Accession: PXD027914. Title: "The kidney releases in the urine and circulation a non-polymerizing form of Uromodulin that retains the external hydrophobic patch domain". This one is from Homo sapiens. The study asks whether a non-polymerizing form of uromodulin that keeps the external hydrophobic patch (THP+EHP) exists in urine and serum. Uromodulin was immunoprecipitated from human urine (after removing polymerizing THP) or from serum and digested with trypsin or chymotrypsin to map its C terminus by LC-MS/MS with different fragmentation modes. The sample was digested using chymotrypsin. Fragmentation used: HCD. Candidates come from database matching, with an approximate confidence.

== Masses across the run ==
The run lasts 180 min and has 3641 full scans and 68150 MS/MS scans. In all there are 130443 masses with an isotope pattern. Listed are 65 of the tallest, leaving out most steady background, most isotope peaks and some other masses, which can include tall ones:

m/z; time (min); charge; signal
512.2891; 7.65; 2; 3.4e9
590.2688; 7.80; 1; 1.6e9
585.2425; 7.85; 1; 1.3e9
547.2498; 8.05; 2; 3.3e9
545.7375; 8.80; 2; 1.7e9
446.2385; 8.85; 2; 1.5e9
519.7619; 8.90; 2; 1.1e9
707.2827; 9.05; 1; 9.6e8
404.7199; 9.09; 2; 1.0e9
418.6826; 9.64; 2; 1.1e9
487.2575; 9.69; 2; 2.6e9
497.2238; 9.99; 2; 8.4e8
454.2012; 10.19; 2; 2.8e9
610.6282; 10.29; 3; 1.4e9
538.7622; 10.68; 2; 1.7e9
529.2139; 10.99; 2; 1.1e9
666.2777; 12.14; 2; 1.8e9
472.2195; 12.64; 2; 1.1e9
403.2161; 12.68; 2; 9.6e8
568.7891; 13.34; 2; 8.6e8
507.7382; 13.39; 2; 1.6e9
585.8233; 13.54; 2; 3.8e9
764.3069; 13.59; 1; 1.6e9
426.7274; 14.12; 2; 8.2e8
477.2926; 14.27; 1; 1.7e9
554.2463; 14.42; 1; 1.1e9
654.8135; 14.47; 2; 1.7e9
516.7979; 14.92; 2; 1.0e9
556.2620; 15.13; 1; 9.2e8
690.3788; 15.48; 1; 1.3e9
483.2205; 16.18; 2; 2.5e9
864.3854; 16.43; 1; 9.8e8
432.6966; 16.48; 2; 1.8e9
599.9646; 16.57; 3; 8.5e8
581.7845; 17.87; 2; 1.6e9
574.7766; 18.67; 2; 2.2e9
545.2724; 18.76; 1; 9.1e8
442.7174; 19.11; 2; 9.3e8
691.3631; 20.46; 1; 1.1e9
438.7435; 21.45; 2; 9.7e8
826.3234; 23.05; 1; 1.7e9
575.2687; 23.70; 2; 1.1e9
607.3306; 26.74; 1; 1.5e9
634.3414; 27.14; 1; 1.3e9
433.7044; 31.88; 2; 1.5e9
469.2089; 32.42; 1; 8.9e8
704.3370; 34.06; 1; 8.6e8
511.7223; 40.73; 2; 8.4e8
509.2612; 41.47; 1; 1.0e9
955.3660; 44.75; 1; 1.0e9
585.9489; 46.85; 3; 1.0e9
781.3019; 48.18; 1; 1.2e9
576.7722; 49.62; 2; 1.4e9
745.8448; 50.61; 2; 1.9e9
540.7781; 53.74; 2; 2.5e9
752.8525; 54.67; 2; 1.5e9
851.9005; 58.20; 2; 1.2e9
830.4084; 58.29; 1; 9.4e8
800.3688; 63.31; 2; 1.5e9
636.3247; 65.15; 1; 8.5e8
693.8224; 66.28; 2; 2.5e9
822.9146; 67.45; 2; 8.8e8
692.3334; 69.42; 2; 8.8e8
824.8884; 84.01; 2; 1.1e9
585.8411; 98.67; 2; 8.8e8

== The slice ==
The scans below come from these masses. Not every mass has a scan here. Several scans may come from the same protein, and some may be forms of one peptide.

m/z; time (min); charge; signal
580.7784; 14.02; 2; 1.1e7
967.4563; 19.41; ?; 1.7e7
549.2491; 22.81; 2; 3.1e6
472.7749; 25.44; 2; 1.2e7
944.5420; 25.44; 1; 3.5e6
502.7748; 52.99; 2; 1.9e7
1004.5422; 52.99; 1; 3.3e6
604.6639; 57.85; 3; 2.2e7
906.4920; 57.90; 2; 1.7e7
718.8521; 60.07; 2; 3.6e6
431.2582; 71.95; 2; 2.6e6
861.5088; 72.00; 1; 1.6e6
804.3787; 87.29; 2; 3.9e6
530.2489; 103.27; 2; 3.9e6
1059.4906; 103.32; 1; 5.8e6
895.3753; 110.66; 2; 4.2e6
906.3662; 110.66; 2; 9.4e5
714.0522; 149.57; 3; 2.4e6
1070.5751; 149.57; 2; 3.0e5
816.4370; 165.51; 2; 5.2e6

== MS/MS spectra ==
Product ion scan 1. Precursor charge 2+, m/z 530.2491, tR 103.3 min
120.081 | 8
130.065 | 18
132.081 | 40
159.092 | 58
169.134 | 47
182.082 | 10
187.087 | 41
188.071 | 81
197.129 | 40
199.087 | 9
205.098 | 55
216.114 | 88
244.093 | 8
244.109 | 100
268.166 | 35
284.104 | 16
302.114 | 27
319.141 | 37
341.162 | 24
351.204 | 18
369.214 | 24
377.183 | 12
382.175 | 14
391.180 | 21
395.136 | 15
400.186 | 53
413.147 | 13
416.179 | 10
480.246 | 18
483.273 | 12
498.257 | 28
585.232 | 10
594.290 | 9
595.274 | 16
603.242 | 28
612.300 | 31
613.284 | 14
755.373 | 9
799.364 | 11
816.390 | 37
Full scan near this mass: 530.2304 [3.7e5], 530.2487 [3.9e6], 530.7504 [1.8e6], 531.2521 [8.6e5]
ID: GWPVATENW
How sure: confident, 99%
Protein: Neprilysin (MME, P08473)
Fragment matches:
120.081 | 8 <n/a>
130.065 | 18 <n/a>
132.081 | 40 <n/a>
159.092 | 58 <imm. W>
169.134 | 47 <internal-PV-CO>
182.082 | 10 <n/a>
187.087 | 41 <y1-H2O>
188.071 | 81 <n/a>
197.129 | 40 <internal-PV>
199.087 | 9 <n/a>
205.098 | 55 <y1>
216.114 | 88 <a2>
244.093 | 8 <internal-EN>
244.109 | 100 <b2>
268.166 | 35 <internal-PVA>
284.104 | 16 <n/a>
302.114 | 27 <y2-NH3>
319.141 | 37 <y2>
341.162 | 24 <b3>
351.204 | 18 <n/a>
369.214 | 24 <internal-PVAT>
377.183 | 12 <n/a>
382.175 | 14 <n/a>
391.180 | 21 <n/a>
395.136 | 15 <n/a>
400.186 | 53 <n/a>
413.147 | 13 <n/a>
416.179 | 10 <internal-ATEN>
480.246 | 18 <n/a>
483.273 | 12 <n/a>
498.257 | 28 <internal-PVATE>
585.232 | 10 <n/a>
594.290 | 9 <n/a>
595.274 | 16 <n/a>
603.242 | 28 <y5-NH3>
612.300 | 31 <internal-PVATEN>
613.284 | 14 <n/a>
755.373 | 9 <n/a>
799.364 | 11 <y7-NH3>
816.390 | 37 <y7>

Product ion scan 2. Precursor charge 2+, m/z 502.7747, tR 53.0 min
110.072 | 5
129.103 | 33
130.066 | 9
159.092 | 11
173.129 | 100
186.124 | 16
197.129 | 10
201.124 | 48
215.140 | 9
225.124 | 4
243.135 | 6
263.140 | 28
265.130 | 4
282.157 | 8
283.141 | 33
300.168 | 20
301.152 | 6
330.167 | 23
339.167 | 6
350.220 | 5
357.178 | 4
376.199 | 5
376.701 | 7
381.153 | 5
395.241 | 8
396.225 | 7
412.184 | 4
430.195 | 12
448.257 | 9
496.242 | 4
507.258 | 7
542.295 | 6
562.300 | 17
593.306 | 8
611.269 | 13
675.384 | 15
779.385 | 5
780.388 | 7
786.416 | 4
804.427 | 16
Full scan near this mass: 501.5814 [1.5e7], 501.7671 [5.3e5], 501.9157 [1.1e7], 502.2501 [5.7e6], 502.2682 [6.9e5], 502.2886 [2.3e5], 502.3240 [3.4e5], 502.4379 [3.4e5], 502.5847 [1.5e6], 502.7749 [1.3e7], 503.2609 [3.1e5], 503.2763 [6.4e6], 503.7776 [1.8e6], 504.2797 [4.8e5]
ID: SLEINGKPF
How sure: confident, 98%
Protein: Neprilysin (MME, P08473)
Fragment matches:
110.072 | 5 <n/a>
129.103 | 33 <n/a>
130.066 | 9 <n/a>
159.092 | 11 <n/a>
173.129 | 100 <a2>
186.124 | 16 <internal-GK>
197.129 | 10 <n/a>
201.124 | 48 <b2>
215.140 | 9 <internal-LE-CO>
225.124 | 4 <internal-LE-H2O>
243.135 | 6 <internal-LE>
263.140 | 28 <y2>
265.130 | 4 <n/a>
282.157 | 8 <n/a>
283.141 | 33 <n/a>
300.168 | 20 <internal-NGK>
301.152 | 6 <n/a>
330.167 | 23 <b3>
339.167 | 6 <internal-EIN-H2O>
350.220 | 5 <n/a>
357.178 | 4 <internal-EIN>
376.199 | 5 <n/a>
376.701 | 7 <n/a>
381.153 | 5 <n/a>
395.241 | 8 <n/a>
396.225 | 7 <n/a>
412.184 | 4 <n/a>
430.195 | 12 <n/a>
448.257 | 9 <y4>
496.242 | 4 <n/a>
507.258 | 7 <n/a>
542.295 | 6 <n/a>
562.300 | 17 <y5>
593.306 | 8 <n/a>
611.269 | 13 <n/a>
675.384 | 15 <y6>
779.385 | 5 <n/a>
780.388 | 7 <n/a>
786.416 | 4 <y7-H2O>
804.427 | 16 <y7>

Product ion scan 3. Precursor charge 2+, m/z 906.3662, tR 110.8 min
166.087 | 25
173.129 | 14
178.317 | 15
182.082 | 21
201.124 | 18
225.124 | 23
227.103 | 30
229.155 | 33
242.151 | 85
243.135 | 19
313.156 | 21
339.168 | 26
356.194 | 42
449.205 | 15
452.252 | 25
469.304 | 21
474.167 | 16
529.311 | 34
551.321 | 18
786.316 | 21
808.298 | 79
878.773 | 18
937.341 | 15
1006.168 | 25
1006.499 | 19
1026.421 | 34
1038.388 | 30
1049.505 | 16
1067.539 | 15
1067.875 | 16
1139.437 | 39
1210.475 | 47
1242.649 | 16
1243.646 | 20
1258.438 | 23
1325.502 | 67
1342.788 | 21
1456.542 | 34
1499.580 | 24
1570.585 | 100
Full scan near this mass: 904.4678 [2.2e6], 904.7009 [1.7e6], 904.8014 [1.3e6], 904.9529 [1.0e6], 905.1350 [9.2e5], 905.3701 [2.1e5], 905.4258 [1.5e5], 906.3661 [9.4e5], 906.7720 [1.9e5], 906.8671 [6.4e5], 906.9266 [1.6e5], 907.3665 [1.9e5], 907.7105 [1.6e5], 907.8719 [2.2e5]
ID: IQNMDATTEPC[+57.0215]TDFF and a sodium ion in place of a proton (+21.982 Da), position not fixed by the fragments
How sure: fairly confident, 90%
Protein: Neprilysin (MME, P08473)
Fragment matches:
166.087 | 25 <y1>
173.129 | 14 <n/a>
178.317 | 15 <n/a>
182.082 | 21 <n/a>
201.124 | 18 <n/a>
225.124 | 23 <b2-NH3>
227.103 | 30 <n/a>
229.155 | 33 <n/a>
242.151 | 85 <b2>
243.135 | 19 <n/a>
313.156 | 21 <y2>
339.168 | 26 <b3-NH3>
356.194 | 42 <b3>
449.205 | 15 <n/a>
452.252 | 25 <n/a>
469.304 | 21 <n/a>
474.167 | 16 <internal-PC[+57.0215]TD>
529.311 | 34 <n/a>
551.321 | 18 <n/a>
786.316 | 21 <y6>
808.298 | 79 <n/a>
878.773 | 18 <n/a>
937.341 | 15 <y7>
1006.168 | 25 <n/a>
1006.499 | 19 <n/a>
1026.421 | 34 <b9>
1038.388 | 30 <y8>
1049.505 | 16 <n/a>
1067.539 | 15 <n/a>
1067.875 | 16 <n/a>
1139.437 | 39 <y9>
1210.475 | 47 <y10>
1242.649 | 16 <n/a>
1243.646 | 20 <n/a>
1258.438 | 23 <n/a>
1325.502 | 67 <y11>
1342.788 | 21 <n/a>
1456.542 | 34 <y12>
1499.580 | 24 <b13>
1570.585 | 100 <y13>

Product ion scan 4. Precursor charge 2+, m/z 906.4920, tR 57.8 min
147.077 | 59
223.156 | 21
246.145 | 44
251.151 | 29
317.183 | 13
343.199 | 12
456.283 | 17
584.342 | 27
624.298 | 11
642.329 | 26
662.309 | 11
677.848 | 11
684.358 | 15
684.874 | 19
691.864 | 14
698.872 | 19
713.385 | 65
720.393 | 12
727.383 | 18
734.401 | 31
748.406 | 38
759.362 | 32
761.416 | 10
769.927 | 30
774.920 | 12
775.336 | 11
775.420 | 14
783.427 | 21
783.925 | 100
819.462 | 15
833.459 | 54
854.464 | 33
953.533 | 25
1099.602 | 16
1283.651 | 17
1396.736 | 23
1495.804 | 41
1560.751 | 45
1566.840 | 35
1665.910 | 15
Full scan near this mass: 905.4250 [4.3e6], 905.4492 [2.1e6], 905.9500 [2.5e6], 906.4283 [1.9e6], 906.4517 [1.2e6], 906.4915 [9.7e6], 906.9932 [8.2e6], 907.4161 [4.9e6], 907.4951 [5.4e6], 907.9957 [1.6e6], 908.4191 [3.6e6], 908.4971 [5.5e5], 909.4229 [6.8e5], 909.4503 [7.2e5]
ID: KDVLQEPKTEDIVAVQ
How sure: confident, 99%
Protein: Neprilysin (MME, P08473)
Fragment matches:
147.077 | 59 <y1>
223.156 | 21 <n/a>
246.145 | 44 <y2>
251.151 | 29 <n/a>
317.183 | 13 <y3>
343.199 | 12 <b3>
456.283 | 17 <b4>
584.342 | 27 <b5>
624.298 | 11 <n/a>
642.329 | 26 <b11(2+)>
662.309 | 11 <n/a>
677.848 | 11 <n/a>
684.358 | 15 <internal-PKTEDI>
684.874 | 19 <n/a>
691.864 | 14 <n/a>
698.872 | 19 <b12(2+)>
713.385 | 65 <b6>
720.393 | 12 <n/a>
727.383 | 18 <n/a>
734.401 | 31 <n/a>
748.406 | 38 <b13(2+)>
759.362 | 32 <n/a>
761.416 | 10 <n/a>
769.927 | 30 <n/a>
774.920 | 12 <b14-H2O(2+)>
775.336 | 11 <n/a>
775.420 | 14 <b14-H2O(2+) iso1>
783.427 | 21 <n/a>
783.925 | 100 <b14(2+)>
819.462 | 15 <n/a>
833.459 | 54 <b15(2+)>
854.464 | 33 <n/a>
953.533 | 25 <n/a>
1099.602 | 16 <y10>
1283.651 | 17 <b11>
1396.736 | 23 <b12>
1495.804 | 41 <b13>
1560.751 | 45 <n/a>
1566.840 | 35 <b14>
1665.910 | 15 <b15>

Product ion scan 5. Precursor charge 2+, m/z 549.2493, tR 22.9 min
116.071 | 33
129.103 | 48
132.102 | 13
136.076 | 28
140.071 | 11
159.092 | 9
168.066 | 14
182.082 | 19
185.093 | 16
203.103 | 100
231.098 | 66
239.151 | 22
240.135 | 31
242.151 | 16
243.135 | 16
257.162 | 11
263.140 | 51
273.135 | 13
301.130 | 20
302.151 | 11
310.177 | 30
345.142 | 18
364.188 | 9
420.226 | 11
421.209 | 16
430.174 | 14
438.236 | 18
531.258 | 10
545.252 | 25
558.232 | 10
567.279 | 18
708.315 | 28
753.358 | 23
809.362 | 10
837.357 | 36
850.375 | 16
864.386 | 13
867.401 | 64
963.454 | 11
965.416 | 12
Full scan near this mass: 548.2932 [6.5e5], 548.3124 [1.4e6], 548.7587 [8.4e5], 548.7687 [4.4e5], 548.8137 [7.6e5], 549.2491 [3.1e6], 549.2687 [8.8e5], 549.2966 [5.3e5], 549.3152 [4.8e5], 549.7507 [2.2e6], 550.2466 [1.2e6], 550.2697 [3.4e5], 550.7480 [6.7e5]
ID: TENWEQKY
How sure: confident, 99%
Protein: Neprilysin (MME, P08473)
Fragment matches:
116.071 | 33 <n/a>
129.103 | 48 <n/a>
132.102 | 13 <n/a>
136.076 | 28 <imm. Y>
140.071 | 11 <n/a>
159.092 | 9 <imm. W>
168.066 | 14 <n/a>
182.082 | 19 <y1>
185.093 | 16 <n/a>
203.103 | 100 <a2>
231.098 | 66 <b2>
239.151 | 22 <n/a>
240.135 | 31 <n/a>
242.151 | 16 <n/a>
243.135 | 16 <n/a>
257.162 | 11 <internal-QK>
263.140 | 51 <n/a>
273.135 | 13 <internal-NW-CO>
301.130 | 20 <internal-NW>
302.151 | 11 <n/a>
310.177 | 30 <y2>
345.142 | 18 <b3>
364.188 | 9 <n/a>
420.226 | 11 <y3-H2O>
421.209 | 16 <y3-NH3>
430.174 | 14 <internal-ENW>
438.236 | 18 <y3>
531.258 | 10 <n/a>
545.252 | 25 <n/a>
558.232 | 10 <internal-NWEQ>
567.279 | 18 <y4>
708.315 | 28 <n/a>
753.358 | 23 <y5>
809.362 | 10 <n/a>
837.357 | 36 <n/a>
850.375 | 16 <y6-NH3>
864.386 | 13 <n/a>
867.401 | 64 <y6>
963.454 | 11 <n/a>
965.416 | 12 <n/a>

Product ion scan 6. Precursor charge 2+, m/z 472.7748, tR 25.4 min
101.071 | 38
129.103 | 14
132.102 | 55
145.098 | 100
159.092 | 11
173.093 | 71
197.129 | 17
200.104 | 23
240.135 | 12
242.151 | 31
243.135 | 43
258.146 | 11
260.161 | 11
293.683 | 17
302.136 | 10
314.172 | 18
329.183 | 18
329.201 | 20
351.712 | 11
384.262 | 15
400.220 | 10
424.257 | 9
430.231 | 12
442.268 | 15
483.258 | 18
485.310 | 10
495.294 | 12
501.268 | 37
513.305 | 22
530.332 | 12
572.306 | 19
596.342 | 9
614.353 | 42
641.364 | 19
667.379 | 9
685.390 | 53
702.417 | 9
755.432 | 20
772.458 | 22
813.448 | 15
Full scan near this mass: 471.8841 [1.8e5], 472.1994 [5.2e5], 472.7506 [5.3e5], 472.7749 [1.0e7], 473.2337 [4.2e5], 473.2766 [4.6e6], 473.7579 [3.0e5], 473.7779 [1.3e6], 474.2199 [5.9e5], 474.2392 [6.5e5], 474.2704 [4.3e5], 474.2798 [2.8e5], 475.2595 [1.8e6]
ID: TAEKAIAQL
How sure: confident, 99%
Protein: Neprilysin (MME, P08473)
Fragment matches:
101.071 | 38 <imm. Q>
129.103 | 14 <n/a>
132.102 | 55 <y1>
145.098 | 100 <a2>
159.092 | 11 <n/a>
173.093 | 71 <b2>
197.129 | 17 <n/a>
200.104 | 23 <internal-AQ>
240.135 | 12 <internal-EK-H2O>
242.151 | 31 <y2-H2O>
243.135 | 43 <y2-NH3>
258.146 | 11 <internal-EK>
260.161 | 11 <y2>
293.683 | 17 <n/a>
302.136 | 10 <b3>
314.172 | 18 <y3-NH3>
329.183 | 18 <internal-AEK>
329.201 | 20 <n/a>
351.712 | 11 <n/a>
384.262 | 15 <internal-KAIA>
400.220 | 10 <internal-AEKA>
424.257 | 9 <n/a>
430.231 | 12 <b4>
442.268 | 15 <internal-EKAI>
483.258 | 18 <b5-H2O>
485.310 | 10 <n/a>
495.294 | 12 <n/a>
501.268 | 37 <b5>
513.305 | 22 <n/a>
530.332 | 12 <n/a>
572.306 | 19 <n/a>
596.342 | 9 <b6-H2O>
614.353 | 42 <b6>
641.364 | 19 <n/a>
667.379 | 9 <b7-H2O>
685.390 | 53 <b7>
702.417 | 9 <n/a>
755.432 | 20 <y7-NH3>
772.458 | 22 <y7>
813.448 | 15 <b8>

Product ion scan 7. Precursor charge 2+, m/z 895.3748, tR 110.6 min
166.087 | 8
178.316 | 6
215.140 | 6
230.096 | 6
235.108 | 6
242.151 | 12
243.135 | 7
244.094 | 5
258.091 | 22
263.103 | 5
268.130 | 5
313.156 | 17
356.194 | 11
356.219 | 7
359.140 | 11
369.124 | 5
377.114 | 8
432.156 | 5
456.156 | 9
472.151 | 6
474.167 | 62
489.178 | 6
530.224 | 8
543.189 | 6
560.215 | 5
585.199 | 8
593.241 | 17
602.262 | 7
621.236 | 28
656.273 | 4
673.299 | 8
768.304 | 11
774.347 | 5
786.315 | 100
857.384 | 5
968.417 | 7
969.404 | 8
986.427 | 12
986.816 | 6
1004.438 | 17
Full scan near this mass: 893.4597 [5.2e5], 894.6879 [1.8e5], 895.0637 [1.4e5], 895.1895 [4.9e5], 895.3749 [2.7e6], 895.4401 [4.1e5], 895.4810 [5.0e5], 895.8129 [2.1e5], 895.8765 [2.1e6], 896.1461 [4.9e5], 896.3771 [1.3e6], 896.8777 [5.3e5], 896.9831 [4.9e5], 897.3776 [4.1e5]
Relative to scan 3, the neutral mass is about 21.98 Da lighter. Recurring here: scan 3's b2, b3, y1, y2 and y6. Shifted by that mass: scan 3's b9 to 1004.438.
ID: IQNMDATTEPC[+57.0215]TDFF
How sure: confident, 99%
Protein: Neprilysin (MME, P08473)
Fragment matches:
166.087 | 8 <y1>
178.316 | 6 <n/a>
215.140 | 6 <n/a>
230.096 | 6 <internal-PC[+57.0215]-CO>
235.108 | 6 <internal-DF-CO>
242.151 | 12 <b2>
243.135 | 7 <n/a>
244.094 | 5 <n/a>
258.091 | 22 <internal-PC[+57.0215]>
263.103 | 5 <internal-DF>
268.130 | 5 <n/a>
313.156 | 17 <y2>
356.194 | 11 <b3>
356.219 | 7 <n/a>
359.140 | 11 <internal-PC[+57.0215]T>
369.124 | 5 <n/a>
377.114 | 8 <internal-C[+57.0215]TD>
432.156 | 5 <internal-NMDA>
456.156 | 9 <n/a>
472.151 | 6 <n/a>
474.167 | 62 <internal-PC[+57.0215]TD>
489.178 | 6 <internal-QNMD>
530.224 | 8 <n/a>
543.189 | 6 <n/a>
560.215 | 5 <n/a>
585.199 | 8 <n/a>
593.241 | 17 <n/a>
602.262 | 7 <b5>
621.236 | 28 <internal-PC[+57.0215]TDF>
656.273 | 4 <b6-NH3>
673.299 | 8 <b6>
768.304 | 11 <y6-H2O>
774.347 | 5 <b7>
786.315 | 100 <y6>
857.384 | 5 <b8-H2O>
968.417 | 7 <n/a>
969.404 | 8 <n/a>
986.427 | 12 <b9-H2O>
986.816 | 6 <n/a>
1004.438 | 17 <b9>

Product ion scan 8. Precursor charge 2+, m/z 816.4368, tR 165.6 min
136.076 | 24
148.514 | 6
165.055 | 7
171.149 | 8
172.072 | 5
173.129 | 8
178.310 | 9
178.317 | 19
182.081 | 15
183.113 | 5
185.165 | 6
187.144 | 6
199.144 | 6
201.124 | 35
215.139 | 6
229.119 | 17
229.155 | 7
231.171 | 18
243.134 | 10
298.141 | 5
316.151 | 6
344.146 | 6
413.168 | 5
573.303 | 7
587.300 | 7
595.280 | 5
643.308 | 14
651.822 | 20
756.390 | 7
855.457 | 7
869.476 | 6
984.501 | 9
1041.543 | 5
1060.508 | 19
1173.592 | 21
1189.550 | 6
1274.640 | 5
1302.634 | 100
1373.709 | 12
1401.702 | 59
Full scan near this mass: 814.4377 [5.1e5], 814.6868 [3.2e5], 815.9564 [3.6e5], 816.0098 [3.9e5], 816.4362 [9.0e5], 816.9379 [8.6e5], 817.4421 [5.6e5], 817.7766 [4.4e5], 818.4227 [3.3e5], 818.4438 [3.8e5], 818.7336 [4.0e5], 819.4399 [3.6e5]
ID: GNFDILRDELEVVL
How sure: fairly confident, 90%
Protein: Neprilysin (MME, P08473)
Fragment matches:
136.076 | 24 <n/a>
148.514 | 6 <n/a>
165.055 | 7 <n/a>
171.149 | 8 <internal-VV-CO>
172.072 | 5 <b2>
173.129 | 8 <n/a>
178.310 | 9 <n/a>
178.317 | 19 <n/a>
182.081 | 15 <n/a>
183.113 | 5 <n/a>
185.165 | 6 <n/a>
187.144 | 6 <n/a>
199.144 | 6 <internal-VV>
201.124 | 35 <internal-DI-CO>
215.139 | 6 <internal-EL-CO>
229.119 | 17 <internal-DI>
229.155 | 7 <n/a>
231.171 | 18 <y2>
243.134 | 10 <internal-EL>
298.141 | 5 <n/a>
316.151 | 6 <n/a>
344.146 | 6 <n/a>
413.168 | 5 <n/a>
573.303 | 7 <n/a>
587.300 | 7 <b10(2+)>
595.280 | 5 <n/a>
643.308 | 14 <b6-NH3>
651.822 | 20 <b11(2+)>
756.390 | 7 <n/a>
855.457 | 7 <n/a>
869.476 | 6 <n/a>
984.501 | 9 <n/a>
1041.543 | 5 <n/a>
1060.508 | 19 <b9>
1173.592 | 21 <b10>
1189.550 | 6 <n/a>
1274.640 | 5 <a11>
1302.634 | 100 <b11>
1373.709 | 12 <a12>
1401.702 | 59 <b12>

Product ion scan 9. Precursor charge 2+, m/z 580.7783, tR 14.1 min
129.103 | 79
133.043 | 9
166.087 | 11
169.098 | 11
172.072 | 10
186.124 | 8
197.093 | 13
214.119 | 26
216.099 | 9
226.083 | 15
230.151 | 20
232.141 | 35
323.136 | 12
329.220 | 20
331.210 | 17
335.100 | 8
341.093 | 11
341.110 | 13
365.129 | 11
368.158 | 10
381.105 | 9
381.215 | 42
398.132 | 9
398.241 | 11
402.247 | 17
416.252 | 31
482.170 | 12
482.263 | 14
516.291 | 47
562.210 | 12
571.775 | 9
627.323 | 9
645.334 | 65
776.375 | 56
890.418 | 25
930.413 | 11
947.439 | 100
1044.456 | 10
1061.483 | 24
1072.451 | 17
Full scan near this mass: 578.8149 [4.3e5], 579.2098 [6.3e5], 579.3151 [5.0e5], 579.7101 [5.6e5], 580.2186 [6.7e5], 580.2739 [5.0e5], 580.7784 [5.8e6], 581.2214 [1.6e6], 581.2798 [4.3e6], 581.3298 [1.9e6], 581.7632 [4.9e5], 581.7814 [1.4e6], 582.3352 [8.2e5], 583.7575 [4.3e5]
ID: VNGNMENAVGR
How sure: confident, 99%
Protein: Neprilysin (MME, P08473)
Fragment matches:
129.103 | 79 <n/a>
133.043 | 9 <n/a>
166.087 | 11 <n/a>
169.098 | 11 <n/a>
172.072 | 10 <internal-NG>
186.124 | 8 <a2>
197.093 | 13 <b2-NH3>
214.119 | 26 <b2>
216.099 | 9 <n/a>
226.083 | 15 <n/a>
230.151 | 20 <n/a>
232.141 | 35 <y2>
323.136 | 12 <n/a>
329.220 | 20 <n/a>
331.210 | 17 <y3>
335.100 | 8 <n/a>
341.093 | 11 <n/a>
341.110 | 13 <n/a>
365.129 | 11 <n/a>
368.158 | 10 <b4-NH3>
381.105 | 9 <n/a>
381.215 | 42 <n/a>
398.132 | 9 <n/a>
398.241 | 11 <n/a>
402.247 | 17 <y4>
416.252 | 31 <n/a>
482.170 | 12 <n/a>
482.263 | 14 <n/a>
516.291 | 47 <y5>
562.210 | 12 <n/a>
571.775 | 9 <parent-H2O(2+)>
627.323 | 9 <y6-H2O>
645.334 | 65 <y6>
776.375 | 56 <y7>
890.418 | 25 <y8>
930.413 | 11 <y9-NH3>
947.439 | 100 <y9>
1044.456 | 10 <y10-NH3>
1061.483 | 24 <y10>
1072.451 | 17 <n/a>

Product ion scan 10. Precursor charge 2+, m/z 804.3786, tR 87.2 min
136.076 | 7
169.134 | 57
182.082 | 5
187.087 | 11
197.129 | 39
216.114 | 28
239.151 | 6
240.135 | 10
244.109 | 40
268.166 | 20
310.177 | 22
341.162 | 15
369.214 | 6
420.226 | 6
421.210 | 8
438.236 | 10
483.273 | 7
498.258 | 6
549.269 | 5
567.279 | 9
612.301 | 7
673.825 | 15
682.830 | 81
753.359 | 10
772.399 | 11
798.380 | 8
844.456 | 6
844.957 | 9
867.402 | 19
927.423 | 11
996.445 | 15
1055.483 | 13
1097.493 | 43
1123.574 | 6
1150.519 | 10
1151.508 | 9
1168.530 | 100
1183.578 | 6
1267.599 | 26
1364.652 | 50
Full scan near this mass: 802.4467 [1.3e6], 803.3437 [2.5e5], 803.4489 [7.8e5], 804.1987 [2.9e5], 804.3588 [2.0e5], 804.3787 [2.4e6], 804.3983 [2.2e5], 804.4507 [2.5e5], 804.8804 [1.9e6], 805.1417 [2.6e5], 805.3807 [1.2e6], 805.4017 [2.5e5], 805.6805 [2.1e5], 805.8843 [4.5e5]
Relative to scan 5, the neutral mass is about 510.26 Da heavier. Shared peaks include scan 5's y1, y2, y3, y4, y5 and y6.
ID: GWPVATENWEQKY
How sure: confident, 99%
Protein: Neprilysin (MME, P08473)
Fragment matches:
136.076 | 7 <imm. Y>
169.134 | 57 <internal-PV-CO>
182.082 | 5 <y1>
187.087 | 11 <n/a>
197.129 | 39 <internal-PV>
216.114 | 28 <a2>
239.151 | 6 <n/a>
240.135 | 10 <n/a>
244.109 | 40 <b2>
268.166 | 20 <internal-PVA>
310.177 | 22 <y2>
341.162 | 15 <b3>
369.214 | 6 <internal-PVAT>
420.226 | 6 <y3-H2O>
421.210 | 8 <y3-NH3>
438.236 | 10 <y3>
483.273 | 7 <n/a>
498.258 | 6 <internal-PVATE>
549.269 | 5 <y4-H2O>
567.279 | 9 <y4>
612.301 | 7 <internal-PVATEN>
673.825 | 15 <y11-H2O(2+)>
682.830 | 81 <y11(2+)>
753.359 | 10 <y5>
772.399 | 11 <n/a>
798.380 | 8 <n/a>
844.456 | 6 <n/a>
844.957 | 9 <n/a>
867.402 | 19 <y6>
927.423 | 11 <n/a>
996.445 | 15 <y7>
1055.483 | 13 <n/a>
1097.493 | 43 <y8>
1123.574 | 6 <n/a>
1150.519 | 10 <y9-H2O>
1151.508 | 9 <y9-NH3>
1168.530 | 100 <y9>
1183.578 | 6 <n/a>
1267.599 | 26 <y10>
1364.652 | 50 <y11>

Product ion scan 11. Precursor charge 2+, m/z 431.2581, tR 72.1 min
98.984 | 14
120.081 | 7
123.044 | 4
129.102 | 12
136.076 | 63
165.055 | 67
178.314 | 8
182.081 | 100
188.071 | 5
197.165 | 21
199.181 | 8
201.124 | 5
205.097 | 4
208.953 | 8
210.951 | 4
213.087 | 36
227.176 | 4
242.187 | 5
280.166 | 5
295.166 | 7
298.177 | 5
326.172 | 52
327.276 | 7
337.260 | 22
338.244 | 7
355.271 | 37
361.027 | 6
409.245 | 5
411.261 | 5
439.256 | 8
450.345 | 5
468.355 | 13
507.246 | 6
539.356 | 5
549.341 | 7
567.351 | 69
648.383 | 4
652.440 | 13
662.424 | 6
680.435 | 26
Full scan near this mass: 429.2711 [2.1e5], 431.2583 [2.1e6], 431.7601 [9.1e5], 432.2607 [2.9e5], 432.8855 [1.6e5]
ID: KLLPDIY
How sure: confident, 98%
Protein: Neprilysin (MME, P08473)
Fragment matches:
98.984 | 14 <n/a>
120.081 | 7 <n/a>
123.044 | 4 <n/a>
129.102 | 12 <n/a>
136.076 | 63 <imm. Y>
165.055 | 67 <n/a>
178.314 | 8 <n/a>
182.081 | 100 <y1>
188.071 | 5 <n/a>
197.165 | 21 <n/a>
199.181 | 8 <internal-LL-CO>
201.124 | 5 <n/a>
205.097 | 4 <n/a>
208.953 | 8 <n/a>
210.951 | 4 <n/a>
213.087 | 36 <internal-PD>
227.176 | 4 <internal-LL>
242.187 | 5 <b2>
280.166 | 5 <n/a>
295.166 | 7 <y2>
298.177 | 5 <n/a>
326.172 | 52 <internal-LPD>
327.276 | 7 <a3>
337.260 | 22 <b3-H2O>
338.244 | 7 <b3-NH3>
355.271 | 37 <b3>
361.027 | 6 <n/a>
409.245 | 5 <n/a>
411.261 | 5 <n/a>
439.256 | 8 <internal-LLPD>
450.345 | 5 <n/a>
468.355 | 13 <n/a>
507.246 | 6 <y4>
539.356 | 5 <a5>
549.341 | 7 <b5-H2O>
567.351 | 69 <b5>
648.383 | 4 <n/a>
652.440 | 13 <a6>
662.424 | 6 <b6-H2O>
680.435 | 26 <b6>

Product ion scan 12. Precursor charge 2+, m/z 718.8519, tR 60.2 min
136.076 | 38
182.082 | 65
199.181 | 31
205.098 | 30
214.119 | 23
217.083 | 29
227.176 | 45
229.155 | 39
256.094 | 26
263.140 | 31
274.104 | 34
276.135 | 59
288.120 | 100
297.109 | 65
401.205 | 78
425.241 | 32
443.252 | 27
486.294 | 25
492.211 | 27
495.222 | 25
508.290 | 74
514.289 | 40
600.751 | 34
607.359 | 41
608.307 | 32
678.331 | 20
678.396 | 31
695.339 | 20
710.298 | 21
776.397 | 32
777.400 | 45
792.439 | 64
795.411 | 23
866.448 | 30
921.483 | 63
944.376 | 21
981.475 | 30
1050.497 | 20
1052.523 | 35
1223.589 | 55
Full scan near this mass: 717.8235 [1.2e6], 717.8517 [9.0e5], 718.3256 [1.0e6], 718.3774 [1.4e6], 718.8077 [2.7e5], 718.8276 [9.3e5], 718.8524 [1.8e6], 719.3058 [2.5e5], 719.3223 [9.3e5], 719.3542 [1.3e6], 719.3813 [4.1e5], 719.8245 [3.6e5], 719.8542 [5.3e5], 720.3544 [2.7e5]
Against scan 9, the neutral mass is about 276.15 Da heavier. The peaks in common include that scan's b2. Shifted by that mass: scan 9's y2 to 508.290 (y4 here), y3 to 607.359 (y5 here), y4 to 678.396 (y6 here), y5 to 792.439 (y7 here), y6 to 921.483 (y8 here).
ID: VNGNMENAVGRLY
How sure: confident, 99%
Protein: Neprilysin (MME, P08473)
Fragment matches:
136.076 | 38 <imm. Y>
182.082 | 65 <y1>
199.181 | 31 <n/a>
205.098 | 30 <n/a>
214.119 | 23 <b2>
217.083 | 29 <n/a>
227.176 | 45 <n/a>
229.155 | 39 <n/a>
256.094 | 26 <n/a>
263.140 | 31 <n/a>
274.104 | 34 <n/a>
276.135 | 59 <n/a>
288.120 | 100 <n/a>
297.109 | 65 <n/a>
401.205 | 78 <n/a>
425.241 | 32 <n/a>
443.252 | 27 <n/a>
486.294 | 25 <n/a>
492.211 | 27 <n/a>
495.222 | 25 <n/a>
508.290 | 74 <y4>
514.289 | 40 <n/a>
600.751 | 34 <n/a>
607.359 | 41 <y5>
608.307 | 32 <n/a>
678.331 | 20 <n/a>
678.396 | 31 <y6>
695.339 | 20 <n/a>
710.298 | 21 <n/a>
776.397 | 32 <n/a>
777.400 | 45 <n/a>
792.439 | 64 <y7>
795.411 | 23 <n/a>
866.448 | 30 <n/a>
921.483 | 63 <y8>
944.376 | 21 <n/a>
981.475 | 30 <n/a>
1050.497 | 20 <n/a>
1052.523 | 35 <y9>
1223.589 | 55 <y11>

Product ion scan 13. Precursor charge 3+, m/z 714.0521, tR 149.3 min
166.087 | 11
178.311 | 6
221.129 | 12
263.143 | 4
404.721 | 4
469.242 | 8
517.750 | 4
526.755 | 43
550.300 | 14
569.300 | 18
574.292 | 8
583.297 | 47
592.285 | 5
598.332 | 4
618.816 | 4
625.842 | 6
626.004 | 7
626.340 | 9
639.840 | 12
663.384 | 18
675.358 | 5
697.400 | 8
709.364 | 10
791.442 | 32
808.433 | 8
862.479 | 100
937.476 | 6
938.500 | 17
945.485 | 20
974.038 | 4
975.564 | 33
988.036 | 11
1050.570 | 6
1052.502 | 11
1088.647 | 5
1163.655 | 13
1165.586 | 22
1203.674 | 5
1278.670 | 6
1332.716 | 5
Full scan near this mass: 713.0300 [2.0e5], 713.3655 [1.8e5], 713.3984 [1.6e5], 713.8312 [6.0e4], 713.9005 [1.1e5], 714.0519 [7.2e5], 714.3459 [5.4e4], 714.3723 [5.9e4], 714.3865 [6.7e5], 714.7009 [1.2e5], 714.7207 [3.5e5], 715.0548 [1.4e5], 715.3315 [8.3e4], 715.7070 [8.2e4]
ID: AGESKHVVEDLIAQIREVF
How sure: confident, 99%
Protein: Neprilysin (MME, P08473)
Fragment matches:
166.087 | 11 <y1>
178.311 | 6 <n/a>
221.129 | 12 <n/a>
263.143 | 4 <n/a>
404.721 | 4 <b8(2+)>
469.242 | 8 <b9(2+)>
517.750 | 4 <b10-H2O(2+)>
526.755 | 43 <b10(2+)>
550.300 | 14 <y4>
569.300 | 18 <n/a>
574.292 | 8 <b11-H2O(2+)>
583.297 | 47 <b11(2+)>
592.285 | 5 <b6-H2O>
598.332 | 4 <n/a>
618.816 | 4 <n/a>
625.842 | 6 <n/a>
626.004 | 7 <n/a>
626.340 | 9 <n/a>
639.840 | 12 <b12(2+)>
663.384 | 18 <y5>
675.358 | 5 <b13(2+)>
697.400 | 8 <n/a>
709.364 | 10 <b7>
791.442 | 32 <y6>
808.433 | 8 <b8>
862.479 | 100 <y7>
937.476 | 6 <b9>
938.500 | 17 <b17(2+)>
945.485 | 20 <n/a>
974.038 | 4 <n/a>
975.564 | 33 <y8>
988.036 | 11 <b18(2+)>
1050.570 | 6 <n/a>
1052.502 | 11 <b10>
1088.647 | 5 <y9>
1163.655 | 13 <n/a>
1165.586 | 22 <b11>
1203.674 | 5 <y10>
1278.670 | 6 <b12>
1332.716 | 5 <y11>

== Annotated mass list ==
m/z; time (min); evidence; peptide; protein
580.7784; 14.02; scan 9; VNGNMENAVGR; MME
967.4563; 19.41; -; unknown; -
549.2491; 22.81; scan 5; TENWEQKY; MME
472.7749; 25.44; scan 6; TAEKAIAQL; MME
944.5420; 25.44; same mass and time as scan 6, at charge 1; TAEKAIAQL; MME
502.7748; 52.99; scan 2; SLEINGKPF; MME
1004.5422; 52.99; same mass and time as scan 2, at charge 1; SLEINGKPF; MME
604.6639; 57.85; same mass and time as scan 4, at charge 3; KDVLQEPKTEDIVAVQ; MME
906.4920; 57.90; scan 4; KDVLQEPKTEDIVAVQ; MME
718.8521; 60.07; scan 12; VNGNMENAVGRLY; MME
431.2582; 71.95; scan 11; KLLPDIY; MME
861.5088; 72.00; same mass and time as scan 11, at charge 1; KLLPDIY; MME
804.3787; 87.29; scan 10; GWPVATENWEQKY; MME
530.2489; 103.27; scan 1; GWPVATENW; MME
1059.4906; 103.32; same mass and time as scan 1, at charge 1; GWPVATENW; MME
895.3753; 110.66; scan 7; IQNMDATTEPC[+57.0215]TDFF; MME
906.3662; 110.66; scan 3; IQNMDATTEPC[+57.0215]TDFF plus a sodium ion in place of a proton (+21.982 Da), site not determined; MME
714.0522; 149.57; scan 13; AGESKHVVEDLIAQIREVF; MME
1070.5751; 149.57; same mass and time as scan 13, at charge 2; AGESKHVVEDLIAQIREVF; MME
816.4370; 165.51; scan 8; GNFDILRDELEVVL; MME

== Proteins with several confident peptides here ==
- Scans 1, 2, 3, 4, 5, 6, 7, 8, 9, 10, 11, 12 and 13: 12 peptides of Neprilysin (MME, P08473). These scans cover residues 70-84, 105-134, 159-178, 183-191, 313-321, 415-427 and 433-451 of its 750 residues.